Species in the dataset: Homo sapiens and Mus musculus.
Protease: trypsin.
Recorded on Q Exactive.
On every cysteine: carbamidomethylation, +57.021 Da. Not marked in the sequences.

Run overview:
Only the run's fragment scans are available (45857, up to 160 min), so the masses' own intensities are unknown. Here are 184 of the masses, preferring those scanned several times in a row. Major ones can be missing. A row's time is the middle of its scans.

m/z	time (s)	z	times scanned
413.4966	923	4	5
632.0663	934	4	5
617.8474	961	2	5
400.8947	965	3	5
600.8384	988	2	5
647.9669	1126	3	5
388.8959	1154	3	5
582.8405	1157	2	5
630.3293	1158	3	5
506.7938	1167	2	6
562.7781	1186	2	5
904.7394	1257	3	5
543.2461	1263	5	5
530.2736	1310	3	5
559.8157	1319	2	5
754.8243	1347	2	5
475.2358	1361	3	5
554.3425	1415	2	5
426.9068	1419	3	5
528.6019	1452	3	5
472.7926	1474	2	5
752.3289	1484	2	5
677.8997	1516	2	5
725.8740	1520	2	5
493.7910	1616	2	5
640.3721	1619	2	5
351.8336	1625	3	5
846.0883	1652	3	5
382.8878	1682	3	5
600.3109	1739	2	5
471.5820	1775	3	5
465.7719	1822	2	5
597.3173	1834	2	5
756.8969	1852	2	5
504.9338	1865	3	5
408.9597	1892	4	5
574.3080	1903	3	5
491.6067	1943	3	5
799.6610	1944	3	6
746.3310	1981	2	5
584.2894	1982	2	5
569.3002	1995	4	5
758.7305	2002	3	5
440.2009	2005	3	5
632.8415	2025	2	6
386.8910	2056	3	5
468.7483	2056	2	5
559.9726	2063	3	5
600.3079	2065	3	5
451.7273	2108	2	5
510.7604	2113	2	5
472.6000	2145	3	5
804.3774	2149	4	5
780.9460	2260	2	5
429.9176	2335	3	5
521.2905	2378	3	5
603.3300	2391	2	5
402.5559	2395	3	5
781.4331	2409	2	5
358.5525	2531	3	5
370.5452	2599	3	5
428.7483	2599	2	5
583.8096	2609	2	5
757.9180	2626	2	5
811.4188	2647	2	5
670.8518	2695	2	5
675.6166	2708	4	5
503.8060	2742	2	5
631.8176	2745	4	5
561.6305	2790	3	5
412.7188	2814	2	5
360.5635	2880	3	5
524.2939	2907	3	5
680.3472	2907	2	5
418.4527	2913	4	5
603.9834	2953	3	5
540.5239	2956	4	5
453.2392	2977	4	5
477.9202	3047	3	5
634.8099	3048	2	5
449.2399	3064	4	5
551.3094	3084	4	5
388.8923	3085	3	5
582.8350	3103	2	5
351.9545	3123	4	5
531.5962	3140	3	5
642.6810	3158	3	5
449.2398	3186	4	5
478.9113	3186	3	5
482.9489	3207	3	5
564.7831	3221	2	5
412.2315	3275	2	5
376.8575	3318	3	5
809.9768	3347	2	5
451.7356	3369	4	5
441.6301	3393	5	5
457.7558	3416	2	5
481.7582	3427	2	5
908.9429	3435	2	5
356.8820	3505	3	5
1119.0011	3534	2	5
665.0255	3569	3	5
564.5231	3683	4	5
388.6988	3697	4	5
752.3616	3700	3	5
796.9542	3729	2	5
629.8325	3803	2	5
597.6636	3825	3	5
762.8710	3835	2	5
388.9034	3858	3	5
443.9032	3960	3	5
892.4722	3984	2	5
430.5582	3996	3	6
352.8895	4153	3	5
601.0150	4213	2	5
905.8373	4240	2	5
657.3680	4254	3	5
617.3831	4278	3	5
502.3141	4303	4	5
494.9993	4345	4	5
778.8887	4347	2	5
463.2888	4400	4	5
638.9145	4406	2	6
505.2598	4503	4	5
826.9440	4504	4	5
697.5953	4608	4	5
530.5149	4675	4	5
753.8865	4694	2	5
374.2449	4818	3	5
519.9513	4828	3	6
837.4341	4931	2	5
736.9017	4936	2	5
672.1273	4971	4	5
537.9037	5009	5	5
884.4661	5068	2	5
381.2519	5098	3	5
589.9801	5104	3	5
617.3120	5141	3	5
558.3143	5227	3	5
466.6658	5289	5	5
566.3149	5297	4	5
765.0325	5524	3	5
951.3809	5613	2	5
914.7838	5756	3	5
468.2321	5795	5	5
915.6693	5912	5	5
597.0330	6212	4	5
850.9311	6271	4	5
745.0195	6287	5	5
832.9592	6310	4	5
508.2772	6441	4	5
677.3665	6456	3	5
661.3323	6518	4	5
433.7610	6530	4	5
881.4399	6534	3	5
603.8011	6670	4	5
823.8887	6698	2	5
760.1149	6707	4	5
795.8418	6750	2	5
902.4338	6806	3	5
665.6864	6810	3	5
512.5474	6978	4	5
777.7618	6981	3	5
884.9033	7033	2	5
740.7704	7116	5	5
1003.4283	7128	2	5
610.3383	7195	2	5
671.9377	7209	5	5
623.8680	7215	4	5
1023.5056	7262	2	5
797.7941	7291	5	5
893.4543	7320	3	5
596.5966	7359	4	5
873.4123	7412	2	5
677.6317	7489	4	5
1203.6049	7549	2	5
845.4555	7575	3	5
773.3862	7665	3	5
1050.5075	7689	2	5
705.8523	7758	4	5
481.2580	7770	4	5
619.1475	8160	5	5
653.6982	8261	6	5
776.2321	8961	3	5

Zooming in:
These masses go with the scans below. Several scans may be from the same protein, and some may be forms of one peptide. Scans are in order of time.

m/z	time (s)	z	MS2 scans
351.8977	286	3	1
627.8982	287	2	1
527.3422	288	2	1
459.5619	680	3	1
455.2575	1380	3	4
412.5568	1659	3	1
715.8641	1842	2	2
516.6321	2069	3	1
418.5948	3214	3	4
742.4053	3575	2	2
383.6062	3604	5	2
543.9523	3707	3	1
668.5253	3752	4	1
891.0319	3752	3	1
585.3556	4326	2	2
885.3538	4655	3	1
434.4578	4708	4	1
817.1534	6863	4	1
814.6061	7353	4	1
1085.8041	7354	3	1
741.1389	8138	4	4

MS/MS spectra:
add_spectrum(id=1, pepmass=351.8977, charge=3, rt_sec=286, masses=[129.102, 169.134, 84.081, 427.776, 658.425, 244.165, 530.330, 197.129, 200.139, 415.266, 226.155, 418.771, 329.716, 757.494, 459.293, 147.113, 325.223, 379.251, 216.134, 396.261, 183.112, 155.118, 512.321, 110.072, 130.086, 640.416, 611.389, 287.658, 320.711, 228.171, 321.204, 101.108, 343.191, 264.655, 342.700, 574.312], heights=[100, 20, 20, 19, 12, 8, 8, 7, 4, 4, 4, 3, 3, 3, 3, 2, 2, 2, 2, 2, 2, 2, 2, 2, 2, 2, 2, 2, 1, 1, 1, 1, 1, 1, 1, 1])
Peptide: AKPVKASKPK
Est. probability: 0.99
What each peak is: immonium K-17 (84.081); immonium K (101.108); y1-18 (129.102); y1-17 (130.086); y1 (147.113); b2-17 (183.112); b2 (200.139); y2-18 (226.155); y2 (244.165); y6-18(2+) (320.711); y6-17(2+) (321.204); KPV internal (325.223); y6(2+) (329.716); y7(2+) (379.251); b4 (396.261); KASK internal (415.266); y8-18(2+) (418.771); y8(2+) (427.776); y4 (459.293); y5-18 (512.321); y5 (530.330); PVKASK internal (611.389); y6-18 (640.416); y6 (658.425); y7 (757.494)

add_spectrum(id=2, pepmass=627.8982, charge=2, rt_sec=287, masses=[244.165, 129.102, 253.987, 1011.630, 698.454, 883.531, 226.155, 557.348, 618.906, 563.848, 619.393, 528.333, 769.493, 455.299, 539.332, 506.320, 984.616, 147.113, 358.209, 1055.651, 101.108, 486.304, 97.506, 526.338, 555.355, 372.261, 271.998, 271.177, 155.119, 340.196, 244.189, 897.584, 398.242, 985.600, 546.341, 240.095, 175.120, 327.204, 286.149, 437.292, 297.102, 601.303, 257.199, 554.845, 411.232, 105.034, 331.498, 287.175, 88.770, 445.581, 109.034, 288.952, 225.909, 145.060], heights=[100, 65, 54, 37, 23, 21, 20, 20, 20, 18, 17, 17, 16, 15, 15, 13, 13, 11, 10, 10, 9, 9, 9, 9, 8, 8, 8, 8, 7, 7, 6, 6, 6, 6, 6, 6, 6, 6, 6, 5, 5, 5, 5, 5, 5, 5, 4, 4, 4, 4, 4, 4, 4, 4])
Peptide: KAASKAPTKKPK
Est. probability: 0.99
What each peak is: a1 (101.108); y1-18 (129.102); y1 (147.113); y2-18 (226.155); y2 (244.165); KK internal (257.199); b3 (271.177); PTK internal (327.204); b4-18 (340.196); b4 (358.209); y3 (372.261); KAPT internal (398.242); PTKK internal (455.299); b5 (486.304); b10(2+) (506.320); y10(2+) (528.333); b6-18 (539.332); b11-17(2+) (546.341); b11(2+) (554.845); b6 (557.348); y11(2+) (563.848); parent-17(2+) (619.393); y6 (698.454); y7 (769.493); b9 (883.531); y8 (897.584); y9 (984.616); b10 (1011.630); y10 (1055.651)

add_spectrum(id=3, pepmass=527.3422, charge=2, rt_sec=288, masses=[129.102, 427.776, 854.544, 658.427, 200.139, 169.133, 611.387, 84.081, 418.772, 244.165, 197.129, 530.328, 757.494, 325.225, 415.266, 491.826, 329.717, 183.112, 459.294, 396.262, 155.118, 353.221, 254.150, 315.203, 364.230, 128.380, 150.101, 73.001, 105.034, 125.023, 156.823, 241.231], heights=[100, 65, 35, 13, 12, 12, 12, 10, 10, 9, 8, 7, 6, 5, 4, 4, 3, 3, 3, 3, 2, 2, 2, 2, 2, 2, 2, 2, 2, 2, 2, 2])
The same neutral mass as scan 1, in a different charge state and at about the same time. Recurring here: scan 1's b4, y2, y4, y5, y6, y6(2+), y7 and y8(2+).
Peptide: AKPVKASKPK
Est. probability: 0.99
What each peak is: immonium K-17 (84.081); y1-18 (129.102); PV-28 internal (169.133); b2-17 (183.112); PV internal (197.129); b2 (200.139); y2 (244.165); KPV internal (325.225); y6(2+) (329.717); b4 (396.262); KASK internal (415.266); y8-18(2+) (418.772); y8(2+) (427.776); y4 (459.294); y9(2+) (491.826); y5 (530.328); PVKASK internal (611.387); y6 (658.427); y7 (757.494); y8 (854.544)

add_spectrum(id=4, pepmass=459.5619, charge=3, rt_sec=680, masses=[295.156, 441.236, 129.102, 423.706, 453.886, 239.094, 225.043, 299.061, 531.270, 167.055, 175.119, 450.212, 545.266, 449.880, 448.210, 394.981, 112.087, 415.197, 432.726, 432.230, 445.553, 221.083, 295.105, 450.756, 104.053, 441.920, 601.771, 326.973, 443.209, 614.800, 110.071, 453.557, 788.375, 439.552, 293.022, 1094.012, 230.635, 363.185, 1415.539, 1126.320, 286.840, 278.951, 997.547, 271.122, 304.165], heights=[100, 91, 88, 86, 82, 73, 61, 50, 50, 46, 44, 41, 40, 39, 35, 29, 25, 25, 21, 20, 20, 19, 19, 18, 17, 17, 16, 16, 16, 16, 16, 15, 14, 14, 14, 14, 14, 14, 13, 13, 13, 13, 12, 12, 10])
Peptide: MRKDQEERER
Est. probability: 0.99
What each peak is: immonium M (104.053); immonium R-17 (112.087); y1 (175.119); y3(2+) (230.635); b2-17 (271.122); y4(2+) (295.156); y2 (304.165); y6-17(2+) (415.197); y6(2+) (423.706); parent-18(3+) (453.557); parent-17(3+) (453.886); b4 (531.270); y8(2+) (545.266); y9-17(2+) (614.800); b6 (788.375)

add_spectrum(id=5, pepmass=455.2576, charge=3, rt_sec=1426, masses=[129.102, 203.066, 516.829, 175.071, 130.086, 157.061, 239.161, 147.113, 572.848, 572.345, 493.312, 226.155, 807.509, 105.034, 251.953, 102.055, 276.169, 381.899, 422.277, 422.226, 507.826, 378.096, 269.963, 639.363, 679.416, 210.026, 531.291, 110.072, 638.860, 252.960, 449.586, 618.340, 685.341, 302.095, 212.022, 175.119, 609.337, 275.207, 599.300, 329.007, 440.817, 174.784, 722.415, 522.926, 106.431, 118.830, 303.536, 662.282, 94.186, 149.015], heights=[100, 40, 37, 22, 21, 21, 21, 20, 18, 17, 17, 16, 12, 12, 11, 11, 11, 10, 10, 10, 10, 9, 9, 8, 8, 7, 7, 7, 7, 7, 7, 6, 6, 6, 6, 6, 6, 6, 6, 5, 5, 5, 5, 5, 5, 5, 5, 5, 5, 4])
Peptide: SDEPKKSVAFKK
Est. probability: 0.99
What each peak is: immonium E (102.055); y1-18 (129.102); y1-17 (130.086); y1 (147.113); a2 (175.071); b2 (203.066); PK internal (226.155); y2 (275.207); FK internal (276.169); y3 (422.277); parent-17(3+) (449.586); y4 (493.312); y9-18(2+) (507.826); y9(2+) (516.829); y10-18(2+) (572.345); y10-17(2+) (572.848); b11(2+) (609.337); y11(2+) (638.860); y11(2+) M+1 (639.363); y6 (679.416); b6 (685.341); y7 (807.509)

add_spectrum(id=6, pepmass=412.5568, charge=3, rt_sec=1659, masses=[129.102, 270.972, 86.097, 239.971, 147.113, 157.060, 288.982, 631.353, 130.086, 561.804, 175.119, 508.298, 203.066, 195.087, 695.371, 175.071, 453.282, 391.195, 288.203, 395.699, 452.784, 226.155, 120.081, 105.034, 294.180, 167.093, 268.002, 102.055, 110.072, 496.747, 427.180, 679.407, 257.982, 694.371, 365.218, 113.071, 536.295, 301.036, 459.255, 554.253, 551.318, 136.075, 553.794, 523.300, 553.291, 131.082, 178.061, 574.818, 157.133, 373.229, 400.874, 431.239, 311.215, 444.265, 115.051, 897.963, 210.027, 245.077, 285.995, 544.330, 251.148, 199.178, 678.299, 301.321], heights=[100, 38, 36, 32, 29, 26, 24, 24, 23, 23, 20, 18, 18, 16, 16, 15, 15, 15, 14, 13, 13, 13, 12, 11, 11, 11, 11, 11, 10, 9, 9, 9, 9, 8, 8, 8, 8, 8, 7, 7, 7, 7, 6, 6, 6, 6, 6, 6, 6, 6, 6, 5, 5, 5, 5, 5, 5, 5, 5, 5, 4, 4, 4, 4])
Compared with scan 5, this peptide measures about 128.10 Da lighter. Recurring here: that scan's b2 and y1. Moved by the same mass, divided by the ion's charge: that scan's y3 to 294.180 (y2 here), y4 to 365.218 (y3 here), y6 to 551.318 (y5 here), y7 to 679.407 (y6 here), y9(2+) to 452.784 (y8(2+) here).
Peptide: SDEPKKSVAFK
Est. probability: 0.90
What each peak is: immonium E (102.055); immonium F (120.081); y1-18 (129.102); y1-17 (130.086); y1 (147.113); a2 (175.071); b2 (203.066); y2 (294.180); y3 (365.218); y8(2+) (452.784); y9-18(2+) (508.298); y5 (551.318); y10(2+) (574.818); y6 (679.407)

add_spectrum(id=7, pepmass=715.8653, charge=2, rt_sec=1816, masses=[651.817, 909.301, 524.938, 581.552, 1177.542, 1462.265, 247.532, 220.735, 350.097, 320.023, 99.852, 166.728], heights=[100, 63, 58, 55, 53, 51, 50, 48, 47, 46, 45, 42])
Peptide: RPHQDFFQDLK
Est. probability: 0.30
Other possibilities: anything else 0.70
What each peak is: y9 (1177.542)

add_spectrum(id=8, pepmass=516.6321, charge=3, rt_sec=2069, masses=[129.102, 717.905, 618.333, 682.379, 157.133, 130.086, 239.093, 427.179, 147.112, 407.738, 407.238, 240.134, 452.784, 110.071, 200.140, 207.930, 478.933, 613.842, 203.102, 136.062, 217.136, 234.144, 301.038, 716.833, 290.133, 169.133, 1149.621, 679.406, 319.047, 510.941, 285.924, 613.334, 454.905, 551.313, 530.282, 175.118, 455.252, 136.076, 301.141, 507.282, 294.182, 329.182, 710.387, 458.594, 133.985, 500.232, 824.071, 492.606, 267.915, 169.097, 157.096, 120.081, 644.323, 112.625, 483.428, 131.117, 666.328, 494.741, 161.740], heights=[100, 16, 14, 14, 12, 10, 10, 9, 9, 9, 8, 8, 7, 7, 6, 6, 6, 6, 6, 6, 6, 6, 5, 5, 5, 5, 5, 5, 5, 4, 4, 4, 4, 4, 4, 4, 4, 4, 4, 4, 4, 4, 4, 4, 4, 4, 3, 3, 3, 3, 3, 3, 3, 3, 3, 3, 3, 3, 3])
Compared with scan 6, the neutral mass is about 312.23 Da heavier. Recurring here: scan 6's y1, y2, y5, y6 and y8(2+).
Peptide: LAKSDEPKKSVAFK
Est. probability: 0.99
What each peak is: immonium F (120.081); y1-18 (129.102); y1-17 (130.086); y1 (147.112); a2 (157.133); y2 (294.182); y8(2+) (452.784); y13(3+) (478.933); y5 (551.313); y11(2+) (618.333); b6 (644.323); y6 (679.406); y12(2+) (682.379); y13(2+) (717.905)

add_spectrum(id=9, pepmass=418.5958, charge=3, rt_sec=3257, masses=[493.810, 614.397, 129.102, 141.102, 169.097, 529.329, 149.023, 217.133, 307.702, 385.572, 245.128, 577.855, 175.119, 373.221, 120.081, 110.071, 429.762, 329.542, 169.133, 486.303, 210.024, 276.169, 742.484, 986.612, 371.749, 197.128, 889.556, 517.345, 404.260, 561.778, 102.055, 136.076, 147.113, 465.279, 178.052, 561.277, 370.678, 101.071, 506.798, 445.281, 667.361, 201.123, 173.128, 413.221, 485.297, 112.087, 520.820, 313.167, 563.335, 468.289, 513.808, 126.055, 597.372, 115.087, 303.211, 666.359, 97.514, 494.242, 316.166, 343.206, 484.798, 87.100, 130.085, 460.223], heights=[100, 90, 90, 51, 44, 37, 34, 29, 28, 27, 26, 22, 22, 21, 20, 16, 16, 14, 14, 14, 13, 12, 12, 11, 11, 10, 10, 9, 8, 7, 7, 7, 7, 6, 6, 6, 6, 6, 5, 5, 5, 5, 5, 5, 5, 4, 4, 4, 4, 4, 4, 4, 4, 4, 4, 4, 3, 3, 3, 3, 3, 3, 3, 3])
Peptide: VPAPFKPITRK
Est. probability: 0.99
What each peak is: immonium R-17 (112.087); immonium F (120.081); y1-18 (129.102); y1-17 (130.085); PA-28 internal (141.102); y1 (147.113); PA internal (169.097); a2 (169.133); b2 (197.128); PF-28 internal (217.133); PF internal (245.128); FK internal (276.169); y2 (303.211); y5(2+) (307.702); APF internal (316.166); y8(3+) (329.542); y6(2+) (371.749); PFK internal (373.221); y10(3+) (385.572); y3 (404.260); PAPF internal (413.221); y7(2+) (445.281); PITR internal (468.289); y8-17(2+) (485.297); FKPI internal (486.303); y8(2+) (493.810); y4 (517.345); y9-17(2+) (520.820); y9(2+) (529.329); y10(2+) (577.855); y5-17 (597.372); y5 (614.397); y6 (742.484); y7 (889.556); y8 (986.612)

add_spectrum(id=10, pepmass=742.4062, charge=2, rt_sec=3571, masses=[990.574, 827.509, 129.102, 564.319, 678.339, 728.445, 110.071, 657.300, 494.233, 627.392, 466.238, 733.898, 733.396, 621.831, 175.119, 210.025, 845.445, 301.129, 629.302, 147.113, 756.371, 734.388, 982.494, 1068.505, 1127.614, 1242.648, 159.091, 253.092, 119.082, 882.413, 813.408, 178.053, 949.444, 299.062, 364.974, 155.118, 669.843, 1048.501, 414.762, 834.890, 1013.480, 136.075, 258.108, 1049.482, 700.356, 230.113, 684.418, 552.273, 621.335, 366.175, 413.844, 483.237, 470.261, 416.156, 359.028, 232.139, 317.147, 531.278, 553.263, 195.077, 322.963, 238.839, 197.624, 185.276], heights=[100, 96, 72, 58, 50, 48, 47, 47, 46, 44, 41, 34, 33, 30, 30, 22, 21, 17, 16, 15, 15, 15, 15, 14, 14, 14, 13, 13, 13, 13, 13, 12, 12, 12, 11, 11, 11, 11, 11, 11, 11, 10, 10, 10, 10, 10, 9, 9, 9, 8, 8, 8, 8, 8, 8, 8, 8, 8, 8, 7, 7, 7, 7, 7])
Peptide: GAIDHYVTPVKAGR
Est. probability: 0.99
What each peak is: immonium H (110.071); immonium Y (136.075); y1 (175.119); y2 (232.139); DH internal (253.092); HY internal (301.129); IDH internal (366.175); DHY internal (416.156); a5 (466.238); b5 (494.233); y10(2+) (564.319); y11(2+) (621.831); y6 (627.392); a6 (629.302); b6 (657.300); y7 (728.445); parent-18(2+) (733.396); parent-17(2+) (733.898); b7 (756.371); y8 (827.509); y9 (990.574); y10 (1127.614); y11 (1242.648)

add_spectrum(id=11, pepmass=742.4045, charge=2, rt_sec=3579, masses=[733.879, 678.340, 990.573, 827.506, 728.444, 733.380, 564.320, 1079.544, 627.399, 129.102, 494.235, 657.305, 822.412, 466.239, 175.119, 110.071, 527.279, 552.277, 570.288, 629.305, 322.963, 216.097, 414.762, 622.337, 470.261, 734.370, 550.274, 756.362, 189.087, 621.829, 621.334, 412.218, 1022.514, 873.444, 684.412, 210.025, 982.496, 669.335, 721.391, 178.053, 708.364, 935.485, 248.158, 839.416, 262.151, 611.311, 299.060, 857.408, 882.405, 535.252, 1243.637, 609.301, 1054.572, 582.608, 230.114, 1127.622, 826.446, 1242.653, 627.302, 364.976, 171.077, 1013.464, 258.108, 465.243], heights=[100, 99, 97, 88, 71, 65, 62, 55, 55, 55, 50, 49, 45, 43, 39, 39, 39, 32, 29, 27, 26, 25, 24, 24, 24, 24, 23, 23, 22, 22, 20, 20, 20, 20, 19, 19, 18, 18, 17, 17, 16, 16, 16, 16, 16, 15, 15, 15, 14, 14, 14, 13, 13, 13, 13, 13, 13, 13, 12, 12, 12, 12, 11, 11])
Same precursor as scan 10 and at about the same time. Recurring here: scan 10's y6, y7, y8, y9, y10, y10(2+), y11 and y11(2+).
Peptide: GAIDHYVTPVKAGR
Est. probability: 0.99
What each peak is: immonium H (110.071); y1 (175.119); a5 (466.239); b5 (494.235); b10(2+) (527.279); y10(2+) (564.320); y11(2+) (621.829); y6 (627.399); a6 (629.305); b6 (657.305); y7 (728.444); parent-17(2+) (733.879); b7 (756.362); y8 (827.506); b8-18 (839.416); b8 (857.408); y9 (990.573); y10 (1127.622); y11 (1242.653)

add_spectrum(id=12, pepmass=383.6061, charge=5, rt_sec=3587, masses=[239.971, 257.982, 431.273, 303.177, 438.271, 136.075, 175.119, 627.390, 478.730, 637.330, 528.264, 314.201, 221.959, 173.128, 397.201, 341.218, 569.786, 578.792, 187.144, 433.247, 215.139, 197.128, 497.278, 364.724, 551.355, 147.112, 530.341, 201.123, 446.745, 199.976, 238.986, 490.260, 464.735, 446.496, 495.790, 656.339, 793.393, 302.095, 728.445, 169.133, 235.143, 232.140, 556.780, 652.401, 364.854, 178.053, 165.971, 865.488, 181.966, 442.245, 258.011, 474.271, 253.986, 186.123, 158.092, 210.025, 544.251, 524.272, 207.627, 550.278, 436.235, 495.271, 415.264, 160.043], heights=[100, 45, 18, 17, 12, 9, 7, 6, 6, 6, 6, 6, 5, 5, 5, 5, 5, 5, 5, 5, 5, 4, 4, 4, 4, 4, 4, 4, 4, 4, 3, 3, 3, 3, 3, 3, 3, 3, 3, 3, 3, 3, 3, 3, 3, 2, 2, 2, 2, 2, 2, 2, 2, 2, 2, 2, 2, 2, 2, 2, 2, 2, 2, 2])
Against scan 10, this peptide measures about 430.20 Da heavier. The peaks in common include scan 10's y1, y2, y6 and y7.
Peptide: MGGGKGAIDHYVTPVKAGR
Est. probability: 0.99
What each peak is: immonium Y (136.075); y1-17 (158.092); y1 (175.119); y4-17(2+) (207.627); y2 (232.140); y3 (303.177); y6(2+) (314.201); y7(2+) (364.724); y4 (431.273); y14(3+) (495.271); y9(2+) (495.790); y5 (530.341); b11(2+) (544.251); y6 (627.390); y7 (728.445)

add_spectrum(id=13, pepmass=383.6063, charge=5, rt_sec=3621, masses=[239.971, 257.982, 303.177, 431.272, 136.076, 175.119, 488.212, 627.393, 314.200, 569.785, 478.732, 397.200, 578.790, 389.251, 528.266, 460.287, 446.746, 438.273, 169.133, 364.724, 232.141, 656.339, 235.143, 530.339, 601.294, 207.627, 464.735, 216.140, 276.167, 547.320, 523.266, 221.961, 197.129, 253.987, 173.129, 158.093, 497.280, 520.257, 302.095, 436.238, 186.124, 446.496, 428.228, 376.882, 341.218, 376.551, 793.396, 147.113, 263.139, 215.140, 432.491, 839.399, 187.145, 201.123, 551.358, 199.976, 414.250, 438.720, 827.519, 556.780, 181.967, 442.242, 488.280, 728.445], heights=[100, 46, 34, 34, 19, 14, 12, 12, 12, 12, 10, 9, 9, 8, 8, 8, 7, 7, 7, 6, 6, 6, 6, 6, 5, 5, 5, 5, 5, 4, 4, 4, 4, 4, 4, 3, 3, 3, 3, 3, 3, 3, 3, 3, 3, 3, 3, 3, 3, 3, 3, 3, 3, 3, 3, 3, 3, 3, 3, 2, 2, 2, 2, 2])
Same precursor as scan 12. The peaks in common include scan 12's y2, y3, y4, y5, y6, y6(2+), y7 and y7(2+).
Peptide: MGGGKGAIDHYVTPVKAGR
Est. probability: 0.99
What each peak is: immonium Y (136.076); y1-17 (158.093); y1 (175.119); y4-17(2+) (207.627); y4(2+) (216.140); y2 (232.141); y3 (303.177); y6(2+) (314.200); y7(2+) (364.724); y10(3+) (376.551); y10(3+) M+1 (376.882); y4-17 (414.250); y4 (431.272); y5 (530.339); y6 (627.393); y7 (728.445)

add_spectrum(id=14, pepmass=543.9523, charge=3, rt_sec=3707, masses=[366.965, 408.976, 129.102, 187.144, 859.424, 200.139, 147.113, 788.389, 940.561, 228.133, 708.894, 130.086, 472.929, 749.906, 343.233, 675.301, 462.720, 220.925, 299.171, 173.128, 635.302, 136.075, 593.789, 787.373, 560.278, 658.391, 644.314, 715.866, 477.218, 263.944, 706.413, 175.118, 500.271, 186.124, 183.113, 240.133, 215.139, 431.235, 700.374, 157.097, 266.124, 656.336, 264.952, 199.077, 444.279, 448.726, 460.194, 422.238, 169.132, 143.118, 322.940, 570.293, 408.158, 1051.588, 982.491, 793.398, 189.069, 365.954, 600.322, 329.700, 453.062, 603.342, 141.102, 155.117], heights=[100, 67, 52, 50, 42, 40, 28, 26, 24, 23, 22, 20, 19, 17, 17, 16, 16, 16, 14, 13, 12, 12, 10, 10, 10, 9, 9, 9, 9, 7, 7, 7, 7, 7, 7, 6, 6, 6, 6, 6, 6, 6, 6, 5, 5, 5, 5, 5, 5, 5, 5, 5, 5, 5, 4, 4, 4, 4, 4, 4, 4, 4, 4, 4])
Relative to scan 12, the neutral mass is about 284.16 Da lighter. Moved by the same mass: scan 12's y4 to 147.113 (y1 here), y6 to 343.233 (y3 here), y7 to 444.279 (y4 here).
Peptide: MGGGKGAIDHYVTPVK
Est. probability: 0.99
What each peak is: y1-18 (129.102); y1-17 (130.086); immonium Y (136.075); y1 (147.113); b2 (189.069); y3 (343.233); y7(2+) (422.238); y4 (444.279); b10(2+) (462.720); y15(3+) (500.271); b12(2+) (593.789); y11(2+) (600.322); b13-18(2+) (635.302); b13(2+) (644.314); y6 (706.413); y15(2+) (749.906); b9 (787.373)

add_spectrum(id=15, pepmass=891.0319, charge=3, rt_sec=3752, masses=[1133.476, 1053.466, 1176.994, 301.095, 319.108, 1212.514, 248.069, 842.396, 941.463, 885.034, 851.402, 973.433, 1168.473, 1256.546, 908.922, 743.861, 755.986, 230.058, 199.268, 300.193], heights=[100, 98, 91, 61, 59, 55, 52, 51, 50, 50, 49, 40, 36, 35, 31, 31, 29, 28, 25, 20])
Peptide: CSASCCEDSQASMKQVHQCIER
Est. probability: 0.90
What each peak is: b2-18 (230.058); b2 (248.069); b3-18 (301.095); b3 (319.108); y12(2+) (743.861); y6 (842.396); y14(2+) (851.402); parent-18(3+) (885.034); y15(2+) (908.922); y7 (941.463); y16(2+) (973.433); y17(2+) (1053.466); y18(2+) (1133.476); y19-17(2+) (1168.473); y19(2+) (1176.994); y20(2+) (1212.514)

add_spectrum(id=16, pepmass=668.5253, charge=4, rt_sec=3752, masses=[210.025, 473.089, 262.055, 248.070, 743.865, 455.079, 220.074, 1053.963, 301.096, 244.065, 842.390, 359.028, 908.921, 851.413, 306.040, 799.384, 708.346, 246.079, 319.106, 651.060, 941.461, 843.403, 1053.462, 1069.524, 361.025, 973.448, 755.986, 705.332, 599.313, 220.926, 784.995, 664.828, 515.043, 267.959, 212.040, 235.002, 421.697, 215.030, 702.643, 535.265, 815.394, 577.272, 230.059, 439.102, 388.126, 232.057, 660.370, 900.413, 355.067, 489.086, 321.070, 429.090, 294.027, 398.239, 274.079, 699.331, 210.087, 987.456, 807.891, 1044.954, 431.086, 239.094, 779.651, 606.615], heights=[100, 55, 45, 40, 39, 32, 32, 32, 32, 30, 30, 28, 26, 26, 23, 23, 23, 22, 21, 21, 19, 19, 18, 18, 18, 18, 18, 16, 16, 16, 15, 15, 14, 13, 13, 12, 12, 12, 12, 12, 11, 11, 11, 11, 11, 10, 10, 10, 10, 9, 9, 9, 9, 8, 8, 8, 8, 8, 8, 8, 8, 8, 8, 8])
The same neutral mass as scan 15, in a different charge state and at about the same time. The peaks in common include scan 15's b3, y6, y7, y12(2+), y14(2+), y15(2+), y16(2+) and y17(2+).
Peptide: CSASCCEDSQASMKQVHQCIER
Est. probability: 0.99
What each peak is: a2 (220.074); b2-18 (230.059); b2 (248.070); b3-18 (301.096); b3 (319.106); CC internal (321.070); b4-18 (388.126); y6(2+) (421.697); y8(2+) (535.265); y4 (577.272); y9(2+) (599.313); y10(2+) (664.828); y11-18(2+) (699.331); y17(3+) (702.643); y5 (705.332); y11(2+) (708.346); y12(2+) (743.865); y18(3+) (755.986); y19(3+) (784.995); y13-17(2+) (799.384); y13(2+) (807.891); y6 (842.390); y14(2+) (851.413); y15-17(2+) (900.413); y15(2+) (908.921); y7 (941.461); y16(2+) (973.448); y17-17(2+) (1044.954); y17(2+) (1053.462); y17(2+) M+1 (1053.963); y8 (1069.524)

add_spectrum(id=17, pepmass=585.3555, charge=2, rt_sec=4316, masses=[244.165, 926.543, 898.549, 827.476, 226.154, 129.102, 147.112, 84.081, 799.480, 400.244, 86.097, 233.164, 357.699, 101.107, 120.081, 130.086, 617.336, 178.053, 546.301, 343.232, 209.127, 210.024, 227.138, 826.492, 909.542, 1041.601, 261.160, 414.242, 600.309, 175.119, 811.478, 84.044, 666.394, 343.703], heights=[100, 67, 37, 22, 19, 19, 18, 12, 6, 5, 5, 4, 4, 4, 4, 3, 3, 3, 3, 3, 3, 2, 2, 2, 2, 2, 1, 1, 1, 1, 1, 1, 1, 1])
Peptide: FIERAPLVPK
Est. probability: 0.99
What each peak is: immonium E-18 (84.044); immonium K-17 (84.081); immonium L/I (86.097); immonium K (101.107); immonium F (120.081); y1-18 (129.102); y1-17 (130.086); y1 (147.112); y2-18 (226.154); y2-17 (227.138); a2 (233.164); y2 (244.165); b2 (261.160); y3 (343.232); b6(2+) (357.699); b7(2+) (414.242); b4 (546.301); b5-17 (600.309); b5 (617.336); a7 (799.480); b7 (827.476); a8 (898.549); y8 (909.542); b8 (926.543)

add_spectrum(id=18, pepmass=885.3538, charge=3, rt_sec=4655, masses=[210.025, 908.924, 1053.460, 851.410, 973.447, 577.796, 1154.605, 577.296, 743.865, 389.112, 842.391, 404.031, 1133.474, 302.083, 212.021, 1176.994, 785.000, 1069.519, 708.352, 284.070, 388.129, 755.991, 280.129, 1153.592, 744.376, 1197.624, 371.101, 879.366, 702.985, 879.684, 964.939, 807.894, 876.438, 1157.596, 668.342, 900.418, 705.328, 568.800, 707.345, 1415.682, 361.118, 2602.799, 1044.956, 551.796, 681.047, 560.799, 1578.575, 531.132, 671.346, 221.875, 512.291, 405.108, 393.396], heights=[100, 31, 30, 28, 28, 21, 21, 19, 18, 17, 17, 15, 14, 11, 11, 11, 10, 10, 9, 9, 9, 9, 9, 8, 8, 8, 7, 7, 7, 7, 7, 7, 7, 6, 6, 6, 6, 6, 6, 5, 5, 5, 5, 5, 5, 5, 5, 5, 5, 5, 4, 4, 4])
Peptide: unidentified

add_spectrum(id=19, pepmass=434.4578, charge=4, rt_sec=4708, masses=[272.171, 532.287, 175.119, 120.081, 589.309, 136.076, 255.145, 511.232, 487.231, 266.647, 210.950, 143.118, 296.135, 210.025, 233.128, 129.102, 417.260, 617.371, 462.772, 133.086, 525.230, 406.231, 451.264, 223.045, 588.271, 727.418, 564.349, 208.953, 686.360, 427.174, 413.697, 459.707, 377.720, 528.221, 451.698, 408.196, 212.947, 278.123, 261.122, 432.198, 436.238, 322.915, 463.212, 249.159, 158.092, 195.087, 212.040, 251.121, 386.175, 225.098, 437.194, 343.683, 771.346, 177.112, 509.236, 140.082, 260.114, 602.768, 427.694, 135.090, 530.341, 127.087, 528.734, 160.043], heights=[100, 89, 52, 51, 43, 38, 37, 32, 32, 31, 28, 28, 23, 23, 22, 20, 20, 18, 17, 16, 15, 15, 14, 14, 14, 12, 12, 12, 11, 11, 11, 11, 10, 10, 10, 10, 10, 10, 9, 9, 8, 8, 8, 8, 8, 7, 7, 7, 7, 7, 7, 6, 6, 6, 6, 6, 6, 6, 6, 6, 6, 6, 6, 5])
Peptide: ASHMTKDMFPGPYPR
Est. probability: 0.99
What each peak is: immonium F (120.081); immonium Y (136.076); y1-17 (158.092); y1 (175.119); SH internal (225.098); PY-28 internal (233.128); y2-17 (255.145); PY internal (261.122); y4(2+) (266.647); y2 (272.171); b3-18 (278.123); b3 (296.135); y6(2+) (343.683); b7(2+) (386.175); b4 (427.174); b8(2+) (451.698); b9(2+) (525.230); b5 (528.221); y4 (532.287); y5 (589.309); y6 (686.360); b7 (771.346)

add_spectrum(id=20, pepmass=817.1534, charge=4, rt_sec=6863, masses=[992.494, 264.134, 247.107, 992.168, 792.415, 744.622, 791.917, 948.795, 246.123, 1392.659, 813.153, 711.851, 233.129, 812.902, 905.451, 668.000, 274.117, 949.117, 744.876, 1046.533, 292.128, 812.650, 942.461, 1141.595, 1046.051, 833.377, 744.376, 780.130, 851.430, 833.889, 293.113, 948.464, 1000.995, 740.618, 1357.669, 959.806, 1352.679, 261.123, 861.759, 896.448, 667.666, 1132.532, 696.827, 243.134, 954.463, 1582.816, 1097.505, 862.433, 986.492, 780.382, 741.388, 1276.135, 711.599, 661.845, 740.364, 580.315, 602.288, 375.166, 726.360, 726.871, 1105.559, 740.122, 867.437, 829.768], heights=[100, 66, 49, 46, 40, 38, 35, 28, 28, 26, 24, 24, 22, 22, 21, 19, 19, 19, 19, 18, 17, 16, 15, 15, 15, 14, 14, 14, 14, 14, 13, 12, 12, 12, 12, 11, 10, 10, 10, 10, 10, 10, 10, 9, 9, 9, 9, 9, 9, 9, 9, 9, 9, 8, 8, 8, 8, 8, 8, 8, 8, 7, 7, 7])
Peptide: QYPYNNLYLERGGDPSKEPERVVHYEI
Est. probability: 0.90
What each peak is: y2-18 (243.134); a2 (264.134); b2-18 (274.117); b2 (292.128); PYN internal (375.166); PYNNL internal (602.288); y6-18 (741.388); y13(2+) (791.917); y13(2+) M+1 (792.415); parent-18(4+) (812.650); parent-18(4+) M+1 (812.902); parent-18(4+) M+2 (813.153); b14-18(2+) (833.377); y22(3+) (867.437); y23(3+) (905.451); y24(3+) (959.806); y19(2+) (1105.559); y9 (1141.595); y23(2+) (1357.669); y13 (1582.816)

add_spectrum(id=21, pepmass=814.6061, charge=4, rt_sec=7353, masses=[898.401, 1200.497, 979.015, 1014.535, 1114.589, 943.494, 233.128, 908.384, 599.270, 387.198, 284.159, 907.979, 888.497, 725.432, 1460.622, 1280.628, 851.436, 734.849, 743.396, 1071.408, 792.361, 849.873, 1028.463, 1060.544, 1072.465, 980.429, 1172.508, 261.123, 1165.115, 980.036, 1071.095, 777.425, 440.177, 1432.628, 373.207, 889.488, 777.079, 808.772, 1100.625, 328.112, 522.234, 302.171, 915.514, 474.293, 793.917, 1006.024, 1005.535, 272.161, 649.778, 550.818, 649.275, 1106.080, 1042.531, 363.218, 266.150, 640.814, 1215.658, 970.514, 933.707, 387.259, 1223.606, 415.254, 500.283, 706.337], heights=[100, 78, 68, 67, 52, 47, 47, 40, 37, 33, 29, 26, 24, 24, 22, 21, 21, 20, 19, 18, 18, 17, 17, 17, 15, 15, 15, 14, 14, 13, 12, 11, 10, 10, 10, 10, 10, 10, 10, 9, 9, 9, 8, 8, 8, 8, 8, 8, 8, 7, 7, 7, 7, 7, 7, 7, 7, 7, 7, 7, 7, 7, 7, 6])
Peptide: YNMRVEDYEPYPDDGMGYGDYPKLPDR
Est. probability: 0.99
What each peak is: PY-28 internal (233.128); PY internal (261.123); PDD internal (328.112); y6(2+) (363.218); y3 (387.198); y4 (500.283); y16(3+) (599.270); y11(2+) (640.814); b10(2+) (649.275); b10(2+) M+1 (649.778); y12(2+) (706.337); y6 (725.432); y13(2+) (734.849); y14(2+) (792.361); y15(2+) (849.873); y7 (888.497); y16(2+) (898.401); b7 (908.384); y18(2+) (1028.463); y9-18 (1042.531); y9 (1060.544); a9 (1172.508); b9 (1200.497); y10 (1223.606); y11 (1280.628); a11 (1432.628); b11 (1460.622)
Further peaks fit a co-eluting peptide: LTSLAAALDENKDGKVNIDDLVK, 3+, precursor 814.78. Ions: b3 (302.171); b4 (415.254); y4 (474.293); y8 (915.514); y10 (1100.625); y11 (1215.658)

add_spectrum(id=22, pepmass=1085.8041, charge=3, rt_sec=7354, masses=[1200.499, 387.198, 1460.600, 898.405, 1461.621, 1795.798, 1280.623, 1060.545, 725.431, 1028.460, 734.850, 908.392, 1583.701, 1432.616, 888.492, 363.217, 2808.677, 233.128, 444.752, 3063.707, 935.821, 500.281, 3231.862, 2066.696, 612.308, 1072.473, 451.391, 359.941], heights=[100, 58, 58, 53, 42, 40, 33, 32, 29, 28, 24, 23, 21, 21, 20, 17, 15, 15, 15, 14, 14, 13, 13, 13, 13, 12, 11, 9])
The same neutral mass as scan 21, in a different charge state and at about the same time. Recurring here: that scan's y6, y6(2+), y7, y9, y11, y13(2+), y16(2+) and y18(2+).
Peptide: YNMRVEDYEPYPDDGMGYGDYPKLPDR
Est. probability: 0.90
What each peak is: y6(2+) (363.217); y3 (387.198); y7(2+) (444.752); y4 (500.281); y10(2+) (612.308); y6 (725.431); y13(2+) (734.850); y7 (888.492); y16(2+) (898.405); b7 (908.392); y18(2+) (1028.460); y9 (1060.545); b9 (1200.499); y11 (1280.623); a11 (1432.616); b11 (1460.600); y14 (1583.701); y16 (1795.798)

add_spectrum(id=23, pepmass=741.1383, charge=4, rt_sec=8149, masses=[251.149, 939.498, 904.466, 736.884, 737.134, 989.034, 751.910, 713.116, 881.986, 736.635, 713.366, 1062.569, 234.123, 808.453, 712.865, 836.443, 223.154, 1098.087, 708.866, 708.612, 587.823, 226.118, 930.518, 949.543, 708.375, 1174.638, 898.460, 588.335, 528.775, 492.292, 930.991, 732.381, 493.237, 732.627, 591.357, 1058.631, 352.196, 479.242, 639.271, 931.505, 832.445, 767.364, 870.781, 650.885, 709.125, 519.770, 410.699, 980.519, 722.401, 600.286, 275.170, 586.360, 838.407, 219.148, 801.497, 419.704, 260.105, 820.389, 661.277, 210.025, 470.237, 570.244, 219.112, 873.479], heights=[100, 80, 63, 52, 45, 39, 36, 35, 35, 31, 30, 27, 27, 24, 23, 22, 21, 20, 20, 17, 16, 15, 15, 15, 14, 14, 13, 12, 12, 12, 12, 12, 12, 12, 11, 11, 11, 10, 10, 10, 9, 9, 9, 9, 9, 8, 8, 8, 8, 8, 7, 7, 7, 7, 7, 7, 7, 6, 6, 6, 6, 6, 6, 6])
Peptide: none found

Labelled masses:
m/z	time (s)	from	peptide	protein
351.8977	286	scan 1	AKPVKASKPK	H1-0
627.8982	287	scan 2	KAASKAPTKKPK	H1-0
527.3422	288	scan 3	AKPVKASKPK	H1-0
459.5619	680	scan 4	MRKDQEERER	MRPL16
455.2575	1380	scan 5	SDEPKKSVAFKK	H1-0
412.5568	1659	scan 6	SDEPKKSVAFK	H1-0
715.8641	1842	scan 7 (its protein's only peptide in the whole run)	RPHQDFFQDLK (only a guess)	Mycbpap, if the peptide is right (rests on one peptide)
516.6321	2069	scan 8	LAKSDEPKKSVAFK	H1-0
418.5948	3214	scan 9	VPAPFKPITRK	MRPL16
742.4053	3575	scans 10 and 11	GAIDHYVTPVKAGR	MRPL16
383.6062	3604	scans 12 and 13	MGGGKGAIDHYVTPVKAGR	MRPL16
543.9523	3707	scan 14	MGGGKGAIDHYVTPVK	MRPL16
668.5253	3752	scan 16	CSASCCEDSQASMKQVHQCIER	FAM136A
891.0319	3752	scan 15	CSASCCEDSQASMKQVHQCIER	FAM136A
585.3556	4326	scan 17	FIERAPLVPK	MRPL16
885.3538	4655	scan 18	unlabelled	-
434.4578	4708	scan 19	ASHMTKDMFPGPYPR	NDUFB8
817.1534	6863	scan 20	QYPYNNLYLERGGDPSKEPERVVHYEI	NDUFB8
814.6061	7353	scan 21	YNMRVEDYEPYPDDGMGYGDYPKLPDR	NDUFB8
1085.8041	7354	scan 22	YNMRVEDYEPYPDDGMGYGDYPKLPDR	NDUFB8
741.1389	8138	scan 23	unlabelled	-

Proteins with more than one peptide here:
- Scans 1, 2, 3, 5, 6 and 8: 5 peptides of Histone H1.0 (H1-0, P07305). These scans cover residues 95-109, 128-139 and 165-174 of its 194 residues.
- Scans 4, 9, 10, 11, 12, 13, 14 and 17: 6 peptides of Large ribosomal subunit protein uL16m (MRPL16, Q9NX20). These scans cover residues 52-61, 124-134, 140-158 and 198-207 of its 251 residues.
- Scans 19, 20, 21 and 22: 3 peptides of NADH dehydrogenase [ubiquinone] 1 beta subcomplex subunit 8, mitochondrial (NDUFB8, O95169). These scans cover residues 29-43, 55-81 and 160-186 of its 186 residues.